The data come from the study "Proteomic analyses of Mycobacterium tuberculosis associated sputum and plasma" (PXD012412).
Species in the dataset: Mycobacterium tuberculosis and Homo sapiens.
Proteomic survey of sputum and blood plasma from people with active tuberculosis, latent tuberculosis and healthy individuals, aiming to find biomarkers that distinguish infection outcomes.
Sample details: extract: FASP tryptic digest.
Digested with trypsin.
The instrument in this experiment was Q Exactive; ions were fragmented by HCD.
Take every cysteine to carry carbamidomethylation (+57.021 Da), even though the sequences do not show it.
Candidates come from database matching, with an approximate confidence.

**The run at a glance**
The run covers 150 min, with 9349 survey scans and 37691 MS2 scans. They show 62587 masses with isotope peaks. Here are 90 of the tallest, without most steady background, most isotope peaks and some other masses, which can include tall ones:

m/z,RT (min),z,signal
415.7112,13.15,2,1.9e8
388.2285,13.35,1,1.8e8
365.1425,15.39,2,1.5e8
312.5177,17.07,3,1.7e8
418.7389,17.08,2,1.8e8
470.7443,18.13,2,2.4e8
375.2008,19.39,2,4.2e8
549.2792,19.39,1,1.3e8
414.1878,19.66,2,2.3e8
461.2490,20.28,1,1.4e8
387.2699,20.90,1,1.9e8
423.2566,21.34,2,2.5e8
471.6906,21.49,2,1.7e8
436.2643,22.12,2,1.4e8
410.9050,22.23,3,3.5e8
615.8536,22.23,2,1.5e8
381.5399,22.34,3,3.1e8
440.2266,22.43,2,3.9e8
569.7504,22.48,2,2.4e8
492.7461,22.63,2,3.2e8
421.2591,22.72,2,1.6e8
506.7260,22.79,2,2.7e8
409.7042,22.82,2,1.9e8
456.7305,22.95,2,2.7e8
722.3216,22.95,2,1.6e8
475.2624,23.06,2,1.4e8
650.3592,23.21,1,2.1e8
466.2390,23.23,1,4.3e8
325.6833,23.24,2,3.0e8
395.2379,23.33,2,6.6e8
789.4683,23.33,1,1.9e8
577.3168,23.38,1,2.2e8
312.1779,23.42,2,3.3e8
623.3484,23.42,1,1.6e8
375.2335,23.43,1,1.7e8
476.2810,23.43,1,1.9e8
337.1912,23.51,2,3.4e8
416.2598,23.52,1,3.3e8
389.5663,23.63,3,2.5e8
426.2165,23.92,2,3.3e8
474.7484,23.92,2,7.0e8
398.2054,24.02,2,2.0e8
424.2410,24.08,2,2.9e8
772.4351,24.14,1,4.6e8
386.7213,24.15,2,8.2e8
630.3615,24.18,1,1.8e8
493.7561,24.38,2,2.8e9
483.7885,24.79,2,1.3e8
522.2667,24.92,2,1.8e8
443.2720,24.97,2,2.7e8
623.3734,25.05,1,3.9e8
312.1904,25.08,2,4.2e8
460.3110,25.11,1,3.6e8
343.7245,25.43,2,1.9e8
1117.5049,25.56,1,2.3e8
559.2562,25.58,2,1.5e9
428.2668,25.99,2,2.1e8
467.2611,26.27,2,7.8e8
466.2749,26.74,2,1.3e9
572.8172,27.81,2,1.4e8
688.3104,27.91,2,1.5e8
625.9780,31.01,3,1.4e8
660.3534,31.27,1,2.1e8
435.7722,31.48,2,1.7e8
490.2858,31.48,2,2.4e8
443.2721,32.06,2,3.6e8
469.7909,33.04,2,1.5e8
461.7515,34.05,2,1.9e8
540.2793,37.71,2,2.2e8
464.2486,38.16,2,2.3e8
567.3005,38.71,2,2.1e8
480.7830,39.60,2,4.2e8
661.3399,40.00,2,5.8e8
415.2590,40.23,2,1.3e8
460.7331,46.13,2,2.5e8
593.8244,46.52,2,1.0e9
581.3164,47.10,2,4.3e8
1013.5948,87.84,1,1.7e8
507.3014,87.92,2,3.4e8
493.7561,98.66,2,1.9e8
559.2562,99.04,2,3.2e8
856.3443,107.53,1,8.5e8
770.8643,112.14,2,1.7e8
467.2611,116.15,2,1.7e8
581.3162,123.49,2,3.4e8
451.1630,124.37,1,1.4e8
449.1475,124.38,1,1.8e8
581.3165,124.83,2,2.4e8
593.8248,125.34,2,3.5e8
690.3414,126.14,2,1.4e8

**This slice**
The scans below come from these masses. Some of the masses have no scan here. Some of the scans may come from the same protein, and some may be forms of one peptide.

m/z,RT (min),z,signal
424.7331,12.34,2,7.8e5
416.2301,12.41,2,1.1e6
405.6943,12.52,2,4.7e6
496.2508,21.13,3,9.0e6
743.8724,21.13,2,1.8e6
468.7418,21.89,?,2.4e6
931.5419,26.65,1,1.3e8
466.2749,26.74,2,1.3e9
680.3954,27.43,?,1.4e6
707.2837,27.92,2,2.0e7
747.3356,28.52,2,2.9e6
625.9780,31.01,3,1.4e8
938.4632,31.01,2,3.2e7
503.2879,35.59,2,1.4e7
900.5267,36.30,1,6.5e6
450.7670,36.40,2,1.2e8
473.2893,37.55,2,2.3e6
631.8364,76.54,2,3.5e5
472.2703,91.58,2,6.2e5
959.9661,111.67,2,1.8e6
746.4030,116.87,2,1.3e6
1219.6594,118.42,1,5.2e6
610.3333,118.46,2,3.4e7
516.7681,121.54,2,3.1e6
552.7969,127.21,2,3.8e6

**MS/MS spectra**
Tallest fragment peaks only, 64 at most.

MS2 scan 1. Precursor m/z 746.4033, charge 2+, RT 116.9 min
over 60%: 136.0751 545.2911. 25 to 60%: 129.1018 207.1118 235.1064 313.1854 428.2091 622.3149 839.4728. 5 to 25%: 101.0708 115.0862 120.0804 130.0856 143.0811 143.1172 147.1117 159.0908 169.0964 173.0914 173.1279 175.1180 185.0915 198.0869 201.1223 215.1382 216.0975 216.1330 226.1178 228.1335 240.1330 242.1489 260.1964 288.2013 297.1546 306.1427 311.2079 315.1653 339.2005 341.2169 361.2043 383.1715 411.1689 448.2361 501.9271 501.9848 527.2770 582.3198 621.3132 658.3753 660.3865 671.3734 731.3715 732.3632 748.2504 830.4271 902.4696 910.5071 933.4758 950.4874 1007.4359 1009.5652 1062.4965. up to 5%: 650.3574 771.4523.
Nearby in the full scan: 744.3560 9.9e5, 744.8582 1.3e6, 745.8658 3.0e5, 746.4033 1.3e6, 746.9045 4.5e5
Peaks accounted for:
| m/z | ion |
|---|---|
| 361.2043 | y3 |
| 448.2361 | y4 |
| 545.2911 | y5 |
| 658.3753 | y6 |
| 771.4523 | y7 |
| 235.1064 | b2 |
| 306.1427 | b3 |
| 527.2770 | y5-H2O |
| 207.1118 | a2 |
| 297.1546 | internal SQV-H2O |
| 313.1854 | internal PSK |
| 315.1653 | internal SQV |
| 341.2169 | internal QVL |
| 428.2091 | internal PSKD |
| 101.0708 | immonium Q |
| 136.0751 | immonium Y |
Best candidate: YAATSQVLLPSKDV
Probability correct: 0.99

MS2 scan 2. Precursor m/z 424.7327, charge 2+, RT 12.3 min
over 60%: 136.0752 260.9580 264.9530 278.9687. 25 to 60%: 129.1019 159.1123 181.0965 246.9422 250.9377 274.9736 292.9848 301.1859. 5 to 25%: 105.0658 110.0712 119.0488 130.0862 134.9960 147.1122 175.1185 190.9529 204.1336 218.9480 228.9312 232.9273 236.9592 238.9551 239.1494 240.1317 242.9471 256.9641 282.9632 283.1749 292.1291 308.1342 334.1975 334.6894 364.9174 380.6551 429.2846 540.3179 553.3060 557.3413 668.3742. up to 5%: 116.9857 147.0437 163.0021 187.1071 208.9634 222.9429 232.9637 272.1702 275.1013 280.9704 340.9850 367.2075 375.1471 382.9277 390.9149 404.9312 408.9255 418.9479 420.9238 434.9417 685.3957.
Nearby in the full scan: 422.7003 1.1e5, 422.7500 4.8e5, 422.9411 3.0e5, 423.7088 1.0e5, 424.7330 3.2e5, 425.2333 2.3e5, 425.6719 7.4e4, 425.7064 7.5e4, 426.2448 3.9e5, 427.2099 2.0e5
Peaks accounted for:
| m/z | ion |
|---|---|
| 147.1122 | y1 |
| 204.1336 | y2 |
| 301.1859 | y3 |
| 429.2846 | y4 |
| 557.3413 | y5 |
| 685.3957 | y6 |
| 292.1291 | b2 |
| 129.1019 | y1-H2O |
| 130.0862 | y1-NH3 |
| 187.1071 | y2-NH3 |
| 283.1749 | y3-H2O |
| 540.3179 | y5-NH3 |
| 668.3742 | y6-NH3 |
| 334.6894 | y6-NH3(2+) |
| 275.1013 | b2-NH3 |
| 136.0752 | immonium Y |
Best candidate: YQQKPGK
Probability correct: 0.99

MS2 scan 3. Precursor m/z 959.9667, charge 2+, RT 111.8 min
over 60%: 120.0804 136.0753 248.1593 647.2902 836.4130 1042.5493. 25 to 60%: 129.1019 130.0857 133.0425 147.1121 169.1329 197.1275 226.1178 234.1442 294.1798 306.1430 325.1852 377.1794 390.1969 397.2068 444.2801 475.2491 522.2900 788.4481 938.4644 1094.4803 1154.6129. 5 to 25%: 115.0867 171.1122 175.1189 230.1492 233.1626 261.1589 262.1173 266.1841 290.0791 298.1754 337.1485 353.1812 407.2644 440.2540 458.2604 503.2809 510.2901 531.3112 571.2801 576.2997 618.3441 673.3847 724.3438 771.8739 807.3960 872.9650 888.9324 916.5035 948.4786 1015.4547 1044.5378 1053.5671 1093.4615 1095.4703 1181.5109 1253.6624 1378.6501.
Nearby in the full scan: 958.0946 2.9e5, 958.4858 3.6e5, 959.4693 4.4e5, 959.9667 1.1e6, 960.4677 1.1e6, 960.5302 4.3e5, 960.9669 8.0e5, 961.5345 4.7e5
Peaks accounted for:
| m/z | ion |
|---|---|
| 147.1121 | y1 |
| 248.1593 | y2 |
| 444.2801 | y4 |
| 531.3112 | y5 |
| 618.3441 | y6 |
| 788.4481 | y8 |
| 916.5035 | y9 |
| 1053.5671 | y10 |
| 1154.6129 | y11 |
| 771.8739 | y14(2+) |
| 807.3960 | y15(2+) |
| 888.9324 | y16(2+) |
| 306.1430 | b2 |
| 377.1794 | b3 |
| 129.1019 | y1-H2O |
| 130.0857 | y1-NH3 |
| 230.1492 | y2-H2O |
| 115.0867 | a1 |
| 298.1754 | internal PVT |
| 133.0425 | immonium C(cam) |
| 136.0753 | immonium Y |
Best candidate: [Carbamyl]-VYACEVTHQGLSSPVTK
Probability correct: 0.90

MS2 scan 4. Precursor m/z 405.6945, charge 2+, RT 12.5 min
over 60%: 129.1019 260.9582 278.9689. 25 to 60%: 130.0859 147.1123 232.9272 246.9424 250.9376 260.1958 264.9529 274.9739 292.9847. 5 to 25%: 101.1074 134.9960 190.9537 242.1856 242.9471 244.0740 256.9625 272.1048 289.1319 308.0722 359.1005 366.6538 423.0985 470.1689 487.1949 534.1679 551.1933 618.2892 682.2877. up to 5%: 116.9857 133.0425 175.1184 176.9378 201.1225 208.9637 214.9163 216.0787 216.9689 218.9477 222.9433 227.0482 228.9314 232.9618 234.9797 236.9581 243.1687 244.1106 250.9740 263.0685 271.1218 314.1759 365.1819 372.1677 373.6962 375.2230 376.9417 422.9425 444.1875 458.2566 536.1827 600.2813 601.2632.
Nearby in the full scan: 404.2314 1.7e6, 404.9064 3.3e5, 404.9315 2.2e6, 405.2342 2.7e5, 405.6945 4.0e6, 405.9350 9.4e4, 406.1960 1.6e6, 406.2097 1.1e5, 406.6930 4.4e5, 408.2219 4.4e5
Peaks accounted for:
| m/z | ion |
|---|---|
| 147.1123 | y1 |
| 260.1958 | y2 |
| 375.2230 | y3 |
| 551.1933 | b5 |
| 129.1019 | y1-H2O |
| 130.0859 | y1-NH3 |
| 242.1856 | y2-H2O |
| 243.1687 | y2-NH3 |
| 101.1074 | immonium K |
Best candidate: [Carbamyl]-MGFGDLK
Probability correct: 0.90

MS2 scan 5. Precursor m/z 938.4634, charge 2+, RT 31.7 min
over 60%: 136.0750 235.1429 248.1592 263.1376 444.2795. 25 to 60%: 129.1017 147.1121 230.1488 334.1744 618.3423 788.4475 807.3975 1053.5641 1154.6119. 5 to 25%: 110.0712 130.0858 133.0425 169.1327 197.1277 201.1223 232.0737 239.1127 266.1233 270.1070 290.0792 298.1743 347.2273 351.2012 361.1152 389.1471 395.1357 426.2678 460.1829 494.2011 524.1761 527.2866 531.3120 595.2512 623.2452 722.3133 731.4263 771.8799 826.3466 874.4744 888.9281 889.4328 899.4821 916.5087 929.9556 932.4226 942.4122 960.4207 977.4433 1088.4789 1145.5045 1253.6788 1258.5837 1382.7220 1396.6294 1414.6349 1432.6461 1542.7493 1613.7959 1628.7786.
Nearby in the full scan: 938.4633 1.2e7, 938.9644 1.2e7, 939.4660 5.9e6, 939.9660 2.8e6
Against scan 3, this peptide measures about 43.01 Da lighter. The peaks in common include scan 3's y6, y8, y9, y10, y11, y14(2+), y15(2+) and y16(2+). Shifted by that mass: scan 3's b2 to 263.1376, b3 to 334.1744.
Peaks accounted for:
| m/z | ion |
|---|---|
| 147.1121 | y1 |
| 248.1592 | y2 |
| 347.2273 | y3 |
| 444.2795 | y4 |
| 531.3120 | y5 |
| 618.3423 | y6 |
| 731.4263 | y7 |
| 788.4475 | y8 |
| 916.5087 | y9 |
| 1053.5641 | y10 |
| 527.2866 | y10(2+) |
| 1154.6119 | y11 |
| 1253.6788 | y12 |
| 1382.7220 | y13 |
| 1542.7493 | y14 |
| 771.8799 | y14(2+) |
| 1613.7959 | y15 |
| 807.3975 | y15(2+) |
| 888.9281 | y16(2+) |
| 263.1376 | b2 |
| 334.1744 | b3 |
| 494.2011 | b4 |
| 623.2452 | b5 |
| 722.3133 | b6 |
| 960.4207 | b8 |
| 1088.4789 | b9 |
| 1145.5045 | b10 |
| 1258.5837 | b11 |
| 1432.6461 | b13 |
| 1628.7786 | b15 |
| 129.1017 | y1-H2O |
| 130.0858 | y1-NH3 |
| 230.1488 | y2-H2O |
| 426.2678 | y4-H2O |
| 899.4821 | y9-NH3 |
| 942.4122 | b8-H2O |
| 1414.6349 | b13-H2O |
| 235.1429 | a2 |
| 595.2512 | a5 |
| 932.4226 | a8 |
| 929.9556 | p-NH3(2+) |
| 169.1327 | internal PV-CO |
| 197.1277 | internal PV |
| 201.1223 | internal VT |
| 232.0737 | internal AC |
| 239.1127 | internal TH |
| 266.1233 | internal HQ |
| 290.0792 | internal CE |
| 298.1743 | internal PVT |
| 361.1152 | internal ACE |
| 389.1471 | internal CEV |
| 395.1357 | internal YAC |
| 460.1829 | internal ACEV |
| 524.1761 | internal YACE |
| 110.0712 | immonium H |
| 133.0425 | immonium C(cam) |
| 136.0750 | immonium Y |
| 889.4328 | y16(2+) isotope |
Best candidate: VYACEVTHQGLSSPVTK
Probability correct: 0.99

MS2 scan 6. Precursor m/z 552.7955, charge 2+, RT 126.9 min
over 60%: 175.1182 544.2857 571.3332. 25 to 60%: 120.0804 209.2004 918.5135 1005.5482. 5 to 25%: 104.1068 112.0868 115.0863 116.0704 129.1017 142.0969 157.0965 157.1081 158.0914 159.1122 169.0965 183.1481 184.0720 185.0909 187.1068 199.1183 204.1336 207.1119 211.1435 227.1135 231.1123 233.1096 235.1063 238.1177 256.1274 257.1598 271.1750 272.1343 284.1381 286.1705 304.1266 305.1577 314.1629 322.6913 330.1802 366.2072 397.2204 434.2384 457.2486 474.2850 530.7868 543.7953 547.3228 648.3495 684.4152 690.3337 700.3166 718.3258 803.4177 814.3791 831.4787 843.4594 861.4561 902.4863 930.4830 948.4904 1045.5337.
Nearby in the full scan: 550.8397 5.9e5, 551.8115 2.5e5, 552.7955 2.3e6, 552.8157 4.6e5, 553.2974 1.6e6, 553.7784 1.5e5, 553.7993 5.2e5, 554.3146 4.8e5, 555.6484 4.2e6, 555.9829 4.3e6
Peaks accounted for:
| m/z | ion |
|---|---|
| 175.1182 | y1 |
| 648.3495 | y5 |
| 861.4561 | y7 |
| 948.4904 | y8 |
| 457.2486 | b4 |
| 718.3258 | b6 |
| 930.4830 | b8 |
| 157.1081 | y1-H2O |
| 158.0914 | y1-NH3 |
| 257.1598 | y2-NH3 |
| 227.1135 | b2-NH3 |
| 700.3166 | b6-H2O |
| 814.3791 | b7-NH3 |
| 690.3337 | a6 |
| 902.4863 | a8 |
| 543.7953 | p-H2O(2+) |
| 544.2857 | p-NH3(2+) |
| 112.0868 | immonium R-NH3 |
Best candidate: RSNVCTLVR
Probability correct: 0.90
Likely co-fragmented peptide: VSSFLPWIR (2+, m/z 552.81): b2 187.1068, y4 571.3332, y5 684.4152, y6 831.4787, y7 918.5135, y8 1005.5482

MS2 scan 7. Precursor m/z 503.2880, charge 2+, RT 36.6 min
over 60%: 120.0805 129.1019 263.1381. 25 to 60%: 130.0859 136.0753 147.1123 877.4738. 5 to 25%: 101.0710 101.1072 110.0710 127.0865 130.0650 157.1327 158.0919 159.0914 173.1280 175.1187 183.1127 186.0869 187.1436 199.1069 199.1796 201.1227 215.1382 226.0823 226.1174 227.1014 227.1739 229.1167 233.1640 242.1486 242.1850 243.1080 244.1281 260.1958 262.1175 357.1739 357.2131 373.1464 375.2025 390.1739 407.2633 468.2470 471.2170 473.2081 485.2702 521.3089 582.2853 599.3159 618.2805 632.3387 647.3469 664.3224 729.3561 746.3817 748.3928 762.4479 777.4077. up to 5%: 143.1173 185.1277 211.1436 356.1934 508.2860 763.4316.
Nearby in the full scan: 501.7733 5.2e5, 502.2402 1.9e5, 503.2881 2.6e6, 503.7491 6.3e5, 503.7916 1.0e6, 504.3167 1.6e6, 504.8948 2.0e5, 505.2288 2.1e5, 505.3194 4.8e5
Peaks accounted for:
| m/z | ion |
|---|---|
| 147.1123 | y1 |
| 260.1958 | y2 |
| 407.2633 | y3 |
| 521.3089 | y4 |
| 762.4479 | y6 |
| 877.4738 | y7 |
| 244.1281 | b2 |
| 357.2131 | b3 |
| 485.2702 | b4 |
| 599.3159 | b5 |
| 746.3817 | b6 |
| 129.1019 | y1-H2O |
| 130.0859 | y1-NH3 |
| 242.1850 | y2-H2O |
| 632.3387 | y5-NH3 |
| 226.1174 | b2-H2O |
| 227.1014 | b2-NH3 |
| 468.2470 | b4-NH3 |
| 582.2853 | b5-NH3 |
| 729.3561 | b6-NH3 |
| 101.1072 | a1 |
| 356.1934 | internal LQN |
| 357.1739 | internal DLQ |
| 375.2025 | internal NFL |
| 390.1739 | internal QNF |
| 471.2170 | internal DLQN |
| 101.0710 | immonium Q |
| 120.0805 | immonium F |
Best candidate: KDLQNFLK
Probability correct: 0.99

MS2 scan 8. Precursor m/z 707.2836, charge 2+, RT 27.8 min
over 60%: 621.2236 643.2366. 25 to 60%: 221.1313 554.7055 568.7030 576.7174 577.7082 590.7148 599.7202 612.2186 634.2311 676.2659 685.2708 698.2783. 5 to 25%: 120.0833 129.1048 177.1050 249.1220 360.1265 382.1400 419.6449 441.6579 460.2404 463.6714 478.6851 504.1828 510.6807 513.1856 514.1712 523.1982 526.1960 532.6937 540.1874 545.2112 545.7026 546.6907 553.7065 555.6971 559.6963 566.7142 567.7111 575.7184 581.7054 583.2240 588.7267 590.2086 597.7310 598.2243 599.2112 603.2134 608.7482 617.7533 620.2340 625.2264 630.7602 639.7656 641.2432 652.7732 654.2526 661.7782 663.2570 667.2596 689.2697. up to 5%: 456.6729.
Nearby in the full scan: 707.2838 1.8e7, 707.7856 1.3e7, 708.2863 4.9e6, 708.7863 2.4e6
Peaks accounted for: none made
Best candidate: none found

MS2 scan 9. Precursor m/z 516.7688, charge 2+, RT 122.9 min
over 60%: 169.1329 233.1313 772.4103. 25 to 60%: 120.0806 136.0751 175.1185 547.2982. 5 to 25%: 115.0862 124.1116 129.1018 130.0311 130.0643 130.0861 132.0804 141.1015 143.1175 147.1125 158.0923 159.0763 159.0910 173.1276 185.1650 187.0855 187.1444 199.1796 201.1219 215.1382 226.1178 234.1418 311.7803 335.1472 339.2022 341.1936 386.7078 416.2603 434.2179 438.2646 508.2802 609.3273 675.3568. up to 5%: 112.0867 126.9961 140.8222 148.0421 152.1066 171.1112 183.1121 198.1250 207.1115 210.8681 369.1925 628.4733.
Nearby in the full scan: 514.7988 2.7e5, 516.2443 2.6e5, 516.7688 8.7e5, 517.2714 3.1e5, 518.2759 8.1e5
Peaks accounted for:
| m/z | ion |
|---|---|
| 175.1185 | y1 |
| 335.1472 | y2 |
| 434.2179 | y3 |
| 547.2982 | y4 |
| 675.3568 | y5 |
| 772.4103 | y6 |
| 386.7078 | y6(2+) |
| 158.0923 | y1-NH3 |
| 233.1313 | a2 |
| 339.2022 | internal LPQ |
| 112.0867 | immonium R-NH3 |
Best candidate: M[Oxidation]LPQLVCR
Probability correct: 0.99

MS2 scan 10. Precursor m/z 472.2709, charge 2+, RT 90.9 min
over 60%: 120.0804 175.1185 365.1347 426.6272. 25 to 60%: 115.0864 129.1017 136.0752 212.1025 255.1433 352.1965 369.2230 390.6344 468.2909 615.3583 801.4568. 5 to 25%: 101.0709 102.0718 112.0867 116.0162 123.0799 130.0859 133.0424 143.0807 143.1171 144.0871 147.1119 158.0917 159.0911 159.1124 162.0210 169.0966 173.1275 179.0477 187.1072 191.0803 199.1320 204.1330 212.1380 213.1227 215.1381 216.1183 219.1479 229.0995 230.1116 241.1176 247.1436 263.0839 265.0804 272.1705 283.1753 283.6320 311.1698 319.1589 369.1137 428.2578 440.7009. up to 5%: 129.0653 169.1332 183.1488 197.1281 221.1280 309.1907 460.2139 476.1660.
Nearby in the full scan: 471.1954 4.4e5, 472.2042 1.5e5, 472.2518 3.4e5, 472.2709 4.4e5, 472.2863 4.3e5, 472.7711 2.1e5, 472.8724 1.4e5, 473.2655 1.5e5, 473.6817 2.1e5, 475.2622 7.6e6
Peaks accounted for:
| m/z | ion |
|---|---|
| 175.1185 | y1 |
| 272.1705 | y2 |
| 369.2230 | y3 |
| 468.2909 | y4 |
| 615.3583 | y5 |
| 801.4568 | y7 |
| 143.0807 | b1 |
| 230.1116 | b2 |
| 158.0917 | y1-NH3 |
| 255.1433 | y2-NH3 |
| 352.1965 | y3-NH3 |
| 212.1025 | b2-H2O |
| 311.1698 | b3-H2O |
| 115.0864 | a1 |
| 159.1124 | internal SV-CO |
| 169.0966 | internal SV-H2O |
| 169.1332 | internal VP-CO |
| 187.1072 | internal SV |
| 197.1281 | internal VP |
| 219.1479 | internal VF-CO |
| 247.1436 | internal VF |
| 112.0867 | immonium R-NH3 |
| 120.0804 | immonium F |
Best candidate: [Carbamyl]-VSVFVPPR
Probability correct: 0.90

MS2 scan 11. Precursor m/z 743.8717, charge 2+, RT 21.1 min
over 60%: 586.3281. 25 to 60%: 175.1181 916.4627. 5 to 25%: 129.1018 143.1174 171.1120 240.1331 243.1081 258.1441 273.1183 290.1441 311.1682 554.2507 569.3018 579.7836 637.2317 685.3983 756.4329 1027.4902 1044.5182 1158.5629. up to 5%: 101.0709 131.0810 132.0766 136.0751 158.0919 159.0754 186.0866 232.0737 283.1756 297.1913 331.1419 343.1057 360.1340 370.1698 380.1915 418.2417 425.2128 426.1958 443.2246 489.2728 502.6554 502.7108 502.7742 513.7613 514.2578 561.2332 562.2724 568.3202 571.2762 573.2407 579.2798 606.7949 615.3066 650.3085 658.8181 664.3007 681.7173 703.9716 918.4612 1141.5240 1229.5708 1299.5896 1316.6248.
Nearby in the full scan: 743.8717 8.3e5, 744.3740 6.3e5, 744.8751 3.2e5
Peaks accounted for:
| m/z | ion |
|---|---|
| 175.1181 | y1 |
| 290.1441 | y2 |
| 418.2417 | y3 |
| 489.2728 | y4 |
| 586.3281 | y5 |
| 685.3983 | y6 |
| 756.4329 | y7 |
| 916.4627 | y8 |
| 1044.5182 | y9 |
| 1158.5629 | y10 |
| 579.7836 | y10(2+) |
| 615.3066 | y11(2+) |
| 1316.6248 | y12 |
| 658.8181 | y12(2+) |
| 171.1120 | b2 |
| 258.1441 | b3 |
| 443.2246 | b5 |
| 571.2762 | b6 |
| 158.0919 | y1-NH3 |
| 273.1183 | y2-NH3 |
| 568.3202 | y5-H2O |
| 569.3018 | y5-NH3 |
| 1027.4902 | y9-NH3 |
| 513.7613 | y9-H2O(2+) |
| 514.2578 | y9-NH3(2+) |
| 1141.5240 | y10-NH3 |
| 606.7949 | y11-NH3(2+) |
| 1299.5896 | y12-NH3 |
| 650.3085 | y12-NH3(2+) |
| 240.1331 | b3-H2O |
| 311.1682 | b4-H2O |
| 425.2128 | b5-H2O |
| 426.1958 | b5-NH3 |
| 554.2507 | b6-NH3 |
| 143.1174 | a2 |
| 131.0810 | internal SA-CO |
| 159.0754 | internal SA |
| 186.0866 | internal AN |
| 232.0737 | internal CA |
| 243.1081 | internal NQ |
| 297.1913 | internal PAK |
| 331.1419 | internal CAV |
| 360.1340 | internal QCA |
| 101.0709 | immonium Q |
Best candidate: GLSANQCAVPAKDR
Probability correct: 0.99

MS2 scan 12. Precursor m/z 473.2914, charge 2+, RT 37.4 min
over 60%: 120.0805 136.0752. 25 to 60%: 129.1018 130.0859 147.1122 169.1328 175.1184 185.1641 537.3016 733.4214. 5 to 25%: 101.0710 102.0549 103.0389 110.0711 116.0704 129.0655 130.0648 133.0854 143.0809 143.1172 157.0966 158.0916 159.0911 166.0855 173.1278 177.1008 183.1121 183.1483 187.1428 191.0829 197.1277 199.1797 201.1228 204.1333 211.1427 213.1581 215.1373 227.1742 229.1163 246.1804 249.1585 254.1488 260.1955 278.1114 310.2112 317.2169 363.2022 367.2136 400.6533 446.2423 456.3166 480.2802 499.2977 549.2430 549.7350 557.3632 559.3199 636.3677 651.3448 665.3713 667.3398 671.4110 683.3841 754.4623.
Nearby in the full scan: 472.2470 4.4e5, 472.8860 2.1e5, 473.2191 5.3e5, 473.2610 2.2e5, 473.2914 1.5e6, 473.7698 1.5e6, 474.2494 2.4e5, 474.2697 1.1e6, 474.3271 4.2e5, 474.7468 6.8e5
Peaks accounted for:
| m/z | ion |
|---|---|
| 147.1122 | y1 |
| 260.1955 | y2 |
| 317.2169 | y3 |
| 480.2802 | y4 |
| 537.3016 | y5 |
| 636.3677 | y6 |
| 733.4214 | y7 |
| 367.2136 | y7(2+) |
| 213.1581 | b2 |
| 310.2112 | b3 |
| 129.1018 | y1-H2O |
| 130.0859 | y1-NH3 |
| 185.1641 | a2 |
| 254.1488 | internal PVG |
| 278.1114 | internal GYG |
| 136.0752 | immonium Y |
Best candidate: LVPVGYGIK
Probability correct: 0.99

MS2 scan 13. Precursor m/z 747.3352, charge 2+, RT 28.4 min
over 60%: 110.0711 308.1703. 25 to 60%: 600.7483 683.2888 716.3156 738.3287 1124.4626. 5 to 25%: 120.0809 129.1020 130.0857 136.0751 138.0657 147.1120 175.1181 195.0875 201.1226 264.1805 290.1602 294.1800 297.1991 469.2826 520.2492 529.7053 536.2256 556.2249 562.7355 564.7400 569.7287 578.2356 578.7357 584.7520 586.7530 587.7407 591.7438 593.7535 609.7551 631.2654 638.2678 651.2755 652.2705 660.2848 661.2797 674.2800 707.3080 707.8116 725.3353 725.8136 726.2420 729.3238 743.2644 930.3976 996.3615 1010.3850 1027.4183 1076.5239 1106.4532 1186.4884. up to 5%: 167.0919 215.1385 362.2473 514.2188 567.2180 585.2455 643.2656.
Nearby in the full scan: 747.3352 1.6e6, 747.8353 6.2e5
Peaks accounted for:
| m/z | ion |
|---|---|
| 147.1120 | y1 |
| 294.1800 | y2 |
| 1186.4884 | y10 |
| 593.7535 | y10(2+) |
| 308.1703 | b3 |
| 520.2492 | b5 |
| 600.7483 | b11(2+) |
| 674.2800 | b12(2+) |
| 129.1020 | y1-H2O |
| 130.0857 | y1-NH3 |
| 743.2644 | y6-NH3 |
| 536.2256 | y9-H2O(2+) |
| 584.7520 | y10-H2O(2+) |
| 585.2455 | y10-NH3(2+) |
| 290.1602 | b3-H2O |
| 591.7438 | b11-H2O(2+) |
| 738.3287 | p-H2O(2+) |
| 167.0919 | internal GH-CO |
| 195.0875 | internal GH |
| 215.1385 | internal TL |
| 110.0711 | immonium H |
| 120.0809 | immonium F |
Best candidate: LGHPDTLNQGEFK + a calcium ion in place of two protons (+37.947 Da) (site open)
Probability correct: 0.40
Not ruled out: other (0.60)

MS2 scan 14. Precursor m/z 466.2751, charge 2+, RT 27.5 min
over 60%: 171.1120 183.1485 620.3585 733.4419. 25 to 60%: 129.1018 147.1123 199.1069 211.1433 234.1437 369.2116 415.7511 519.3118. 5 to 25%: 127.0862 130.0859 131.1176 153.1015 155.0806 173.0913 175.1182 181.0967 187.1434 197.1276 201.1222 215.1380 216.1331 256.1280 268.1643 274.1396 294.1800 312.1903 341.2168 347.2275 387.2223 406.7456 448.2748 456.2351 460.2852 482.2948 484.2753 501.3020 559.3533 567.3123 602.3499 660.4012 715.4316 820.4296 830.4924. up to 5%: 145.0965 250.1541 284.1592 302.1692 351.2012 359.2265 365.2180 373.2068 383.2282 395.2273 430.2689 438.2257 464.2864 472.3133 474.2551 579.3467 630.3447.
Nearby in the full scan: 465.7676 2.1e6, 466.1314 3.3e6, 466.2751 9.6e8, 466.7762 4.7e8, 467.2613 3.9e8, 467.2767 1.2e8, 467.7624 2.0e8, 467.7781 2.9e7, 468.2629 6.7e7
Peaks accounted for:
| m/z | ion |
|---|---|
| 147.1123 | y1 |
| 234.1437 | y2 |
| 347.2275 | y3 |
| 448.2748 | y4 |
| 519.3118 | y5 |
| 620.3585 | y6 |
| 733.4419 | y7 |
| 830.4924 | y8 |
| 415.7511 | y8(2+) |
| 199.1069 | b2 |
| 312.1903 | b3 |
| 484.2753 | b5 |
| 129.1018 | y1-H2O |
| 130.0859 | y1-NH3 |
| 216.1331 | y2-H2O |
| 430.2689 | y4-H2O |
| 501.3020 | y5-H2O |
| 602.3499 | y6-H2O |
| 302.1692 | y6-NH3(2+) |
| 715.4316 | y7-H2O |
| 406.7456 | y8-H2O(2+) |
| 181.0967 | b2-H2O |
| 294.1800 | b3-H2O |
| 395.2273 | b4-H2O |
| 567.3123 | b6-H2O |
| 171.1120 | a2 |
| 145.0965 | internal TA-CO |
| 155.0806 | internal TA-H2O |
| 173.0913 | internal TA |
| 183.1485 | internal PL-CO |
| 187.1434 | internal LT-CO |
| 197.1276 | internal LT-H2O |
| 201.1222 | internal LS |
| 211.1433 | internal PL |
| 215.1380 | internal LT |
| 256.1280 | internal TAT-H2O |
| 274.1396 | internal TAT |
| 373.2068 | internal ATLS |
| 383.2282 | internal PLTA |
| 387.2223 | internal LTAT |
Best candidate: TPLTATLSK
Probability correct: 0.99

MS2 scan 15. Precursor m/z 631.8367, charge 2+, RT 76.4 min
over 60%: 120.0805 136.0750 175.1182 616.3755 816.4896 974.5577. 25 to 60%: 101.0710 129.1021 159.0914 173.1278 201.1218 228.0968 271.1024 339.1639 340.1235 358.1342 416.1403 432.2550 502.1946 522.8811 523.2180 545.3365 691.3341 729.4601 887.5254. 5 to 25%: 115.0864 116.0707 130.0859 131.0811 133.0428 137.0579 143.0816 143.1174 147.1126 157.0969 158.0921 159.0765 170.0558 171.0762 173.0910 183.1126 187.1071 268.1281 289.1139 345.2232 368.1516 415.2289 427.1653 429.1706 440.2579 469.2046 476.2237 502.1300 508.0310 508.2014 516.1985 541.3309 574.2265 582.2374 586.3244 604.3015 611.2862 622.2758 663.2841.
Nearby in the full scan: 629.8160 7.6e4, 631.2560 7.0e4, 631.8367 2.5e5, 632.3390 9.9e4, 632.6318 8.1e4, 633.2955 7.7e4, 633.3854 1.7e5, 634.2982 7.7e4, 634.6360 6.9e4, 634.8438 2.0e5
Peaks accounted for:
| m/z | ion |
|---|---|
| 175.1182 | y1 |
| 345.2232 | y3 |
| 432.2550 | y4 |
| 545.3365 | y5 |
| 616.3755 | y6 |
| 729.4601 | y7 |
| 816.4896 | y8 |
| 887.5254 | y9 |
| 974.5577 | y10 |
| 289.1139 | b3 |
| 158.0921 | y1-NH3 |
| 415.2289 | y4-NH3 |
| 170.0558 | b2-H2O |
| 271.1024 | b3-H2O |
| 358.1342 | b4-H2O |
| 429.1706 | b5-H2O |
| 516.1985 | b6-H2O |
Best candidate: [Carbamyl]-SGTSASLAISGLR
Probability correct: 0.85
Not ruled out: other (0.15)

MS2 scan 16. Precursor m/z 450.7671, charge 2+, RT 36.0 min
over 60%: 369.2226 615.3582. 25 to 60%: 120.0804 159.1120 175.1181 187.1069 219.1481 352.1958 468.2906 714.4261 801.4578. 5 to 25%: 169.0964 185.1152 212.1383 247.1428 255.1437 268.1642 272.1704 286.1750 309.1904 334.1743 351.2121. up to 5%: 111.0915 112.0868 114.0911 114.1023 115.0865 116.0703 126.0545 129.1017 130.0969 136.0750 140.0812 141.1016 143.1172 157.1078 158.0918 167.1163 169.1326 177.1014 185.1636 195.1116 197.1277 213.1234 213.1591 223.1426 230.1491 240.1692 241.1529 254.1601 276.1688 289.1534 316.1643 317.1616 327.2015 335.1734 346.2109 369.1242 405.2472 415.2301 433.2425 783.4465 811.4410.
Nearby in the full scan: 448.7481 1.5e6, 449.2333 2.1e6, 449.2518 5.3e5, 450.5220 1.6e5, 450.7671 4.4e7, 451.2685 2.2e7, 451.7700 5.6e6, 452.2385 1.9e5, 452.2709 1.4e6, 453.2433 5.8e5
Compared with scan 10, this peptide measures about 43.01 Da lighter. Shared peaks include scan 10's y1, y2, y3, y4, y5 and y7. Shifted by that mass: scan 10's b2 to 187.1069.
Peaks accounted for:
| m/z | ion |
|---|---|
| 175.1181 | y1 |
| 272.1704 | y2 |
| 369.2226 | y3 |
| 468.2906 | y4 |
| 615.3582 | y5 |
| 714.4261 | y6 |
| 801.4578 | y7 |
| 187.1069 | b2 |
| 286.1750 | b3 |
| 433.2425 | b4 |
| 157.1078 | y1-H2O |
| 158.0918 | y1-NH3 |
| 254.1601 | y2-H2O |
| 255.1437 | y2-NH3 |
| 351.2121 | y3-H2O |
| 352.1958 | y3-NH3 |
| 783.4465 | y7-H2O |
| 169.0964 | b2-H2O |
| 268.1642 | b3-H2O |
| 415.2301 | b4-H2O |
| 159.1120 | a2 |
| 405.2472 | a4 |
| 167.1163 | internal PP-CO |
| 169.1326 | internal VP-CO |
| 195.1116 | internal PP |
| 197.1277 | internal VP |
| 219.1481 | internal VF-CO |
| 247.1428 | internal VF |
| 316.1643 | internal SVF-H2O |
| 334.1743 | internal SVF |
| 346.2109 | internal VFV |
| 112.0868 | immonium R-NH3 |
| 120.0804 | immonium F |
Best candidate: VSVFVPPR
Probability correct: 0.99

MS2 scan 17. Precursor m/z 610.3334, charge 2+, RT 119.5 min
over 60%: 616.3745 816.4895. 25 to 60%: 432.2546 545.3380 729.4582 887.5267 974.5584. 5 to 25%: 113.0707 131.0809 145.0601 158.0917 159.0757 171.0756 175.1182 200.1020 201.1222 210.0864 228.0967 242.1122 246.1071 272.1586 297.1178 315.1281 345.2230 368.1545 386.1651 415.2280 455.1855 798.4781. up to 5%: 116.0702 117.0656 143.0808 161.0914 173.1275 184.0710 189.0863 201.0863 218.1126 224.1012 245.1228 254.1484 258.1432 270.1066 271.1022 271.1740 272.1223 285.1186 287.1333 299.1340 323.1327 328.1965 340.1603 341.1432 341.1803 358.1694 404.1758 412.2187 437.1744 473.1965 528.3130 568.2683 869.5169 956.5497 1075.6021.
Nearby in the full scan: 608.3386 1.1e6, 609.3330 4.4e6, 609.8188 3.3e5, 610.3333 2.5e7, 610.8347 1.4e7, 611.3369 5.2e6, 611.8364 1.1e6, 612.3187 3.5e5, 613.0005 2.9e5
Against scan 15, the neutral mass is about 43.01 Da lighter. The peaks in common include scan 15's y3, y4, y5, y6, y7, y8, y9 and y10. Moved by the same mass: scan 15's b3 to 246.1071.
Peaks accounted for:
| m/z | ion |
|---|---|
| 175.1182 | y1 |
| 345.2230 | y3 |
| 432.2546 | y4 |
| 545.3380 | y5 |
| 616.3745 | y6 |
| 729.4582 | y7 |
| 816.4895 | y8 |
| 887.5267 | y9 |
| 974.5584 | y10 |
| 1075.6021 | y11 |
| 145.0601 | b2 |
| 246.1071 | b3 |
| 404.1758 | b5 |
| 158.0917 | y1-NH3 |
| 271.1740 | y2-NH3 |
| 328.1965 | y3-NH3 |
| 415.2280 | y4-NH3 |
| 528.3130 | y5-NH3 |
| 798.4781 | y8-H2O |
| 869.5169 | y9-H2O |
| 956.5497 | y10-H2O |
| 228.0967 | b3-H2O |
| 315.1281 | b4-H2O |
| 386.1651 | b5-H2O |
| 473.1965 | b6-H2O |
| 117.0656 | a2 |
| 218.1126 | a3 |
| 131.0809 | internal GT-CO |
| 159.0757 | internal GT |
| 161.0914 | internal TS-CO |
| 171.0756 | internal TS-H2O |
| 173.1275 | internal SL-CO |
| 189.0863 | internal TS |
| 201.1222 | internal SL |
| 254.1484 | internal ASL-H2O |
| 258.1432 | internal ISG |
| 272.1586 | internal ASL |
Best candidate: SGTSASLAISGLR
Probability correct: 0.99

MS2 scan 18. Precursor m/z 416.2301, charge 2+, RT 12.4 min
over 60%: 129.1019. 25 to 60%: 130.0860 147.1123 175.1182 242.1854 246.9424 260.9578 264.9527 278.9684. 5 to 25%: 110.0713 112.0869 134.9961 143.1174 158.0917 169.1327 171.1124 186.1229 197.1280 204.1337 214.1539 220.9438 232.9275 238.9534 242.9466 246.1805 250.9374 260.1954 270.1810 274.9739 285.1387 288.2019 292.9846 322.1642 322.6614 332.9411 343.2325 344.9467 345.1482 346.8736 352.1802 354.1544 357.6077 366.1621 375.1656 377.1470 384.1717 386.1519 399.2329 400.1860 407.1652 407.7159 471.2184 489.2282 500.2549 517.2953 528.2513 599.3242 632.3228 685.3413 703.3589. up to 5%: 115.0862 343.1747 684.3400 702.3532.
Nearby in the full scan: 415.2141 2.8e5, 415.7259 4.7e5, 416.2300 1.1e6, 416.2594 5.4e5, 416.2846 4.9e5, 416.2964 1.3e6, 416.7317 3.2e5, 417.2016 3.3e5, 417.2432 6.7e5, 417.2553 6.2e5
Peaks accounted for:
| m/z | ion |
|---|---|
| 147.1123 | y1 |
| 246.1805 | y2 |
| 343.2325 | y3 |
| 517.2953 | y5 |
| 632.3228 | y6 |
| 703.3589 | y7 |
| 352.1802 | y7(2+) |
| 489.2282 | b5 |
| 343.1747 | b7(2+) |
| 129.1019 | y1-H2O |
| 130.0860 | y1-NH3 |
| 471.2184 | b5-H2O |
| 407.7159 | p-NH3(2+) |
Best candidate: KADSSPVK
Probability correct: 0.99

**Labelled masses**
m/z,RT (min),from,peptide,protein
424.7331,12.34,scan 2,YQQKPGK,Immunoglobulin kappa light chain (P0DOX7) (or a close relative)
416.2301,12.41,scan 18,KADSSPVK,IGLC2 (or a close relative)
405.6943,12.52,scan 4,[Carbamyl]-MGFGDLK,EEF1B2
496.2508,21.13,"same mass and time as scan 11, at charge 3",GLSANQCAVPAKDR,TFF3
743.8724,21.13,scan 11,GLSANQCAVPAKDR,TFF3
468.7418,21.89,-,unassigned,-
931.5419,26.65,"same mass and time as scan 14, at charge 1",TPLTATLSK,IGHA1
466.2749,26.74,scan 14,TPLTATLSK,IGHA1
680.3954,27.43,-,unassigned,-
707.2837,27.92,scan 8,unassigned,-
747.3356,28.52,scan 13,"LGHPDTLNQGEFK plus a calcium ion in place of two protons (+37.947 Da), site not determined (only a guess)","S100A9, if the peptide is right"
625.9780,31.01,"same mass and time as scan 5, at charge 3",VYACEVTHQGLSSPVTK,Immunoglobulin kappa light chain (P0DOX7) (or a close relative)
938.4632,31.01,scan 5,VYACEVTHQGLSSPVTK,Immunoglobulin kappa light chain (P0DOX7) (or a close relative)
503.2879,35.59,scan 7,KDLQNFLK,S100A9
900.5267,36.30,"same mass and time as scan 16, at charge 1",VSVFVPPR,IGHM (or a close relative)
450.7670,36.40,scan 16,VSVFVPPR,IGHM (or a close relative)
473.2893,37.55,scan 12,LVPVGYGIK,EEF1B2
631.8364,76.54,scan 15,[Carbamyl]-SGTSASLAISGLR,IGLV1-47
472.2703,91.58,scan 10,[Carbamyl]-VSVFVPPR,IGHM (or a close relative)
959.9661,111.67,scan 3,[Carbamyl]-VYACEVTHQGLSSPVTK,Immunoglobulin kappa light chain (P0DOX7) (or a close relative)
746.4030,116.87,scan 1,YAATSQVLLPSKDV,IGHM (or a close relative)
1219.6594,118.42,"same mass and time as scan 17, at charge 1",SGTSASLAISGLR,IGLV1-47
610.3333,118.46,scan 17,SGTSASLAISGLR,IGLV1-47
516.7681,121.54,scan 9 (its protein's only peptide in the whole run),M[Oxidation]LPQLVCR,SFTPB (rests on one peptide)
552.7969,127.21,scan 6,RSNVCTLVR,ELANE

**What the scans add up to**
- Scans 1, 10 and 16: 2 peptides of Immunoglobulin heavy constant mu (IGHM, P01871). These scans cover residues 65-78 and 113-120 of its 474 residues. Each could also come from a close relative.
- Scans 2, 3 and 5: 2 peptides of Immunoglobulin kappa light chain (P0DOX7). These scans cover residues 36-42 and 191-207 of its 214 residues. Each could also come from a close relative.
- Scans 4 and 12: 2 peptides of Elongation factor 1-beta (EEF1B2, P24534). These scans cover residues 1-7 and 177-185 of its 225 residues.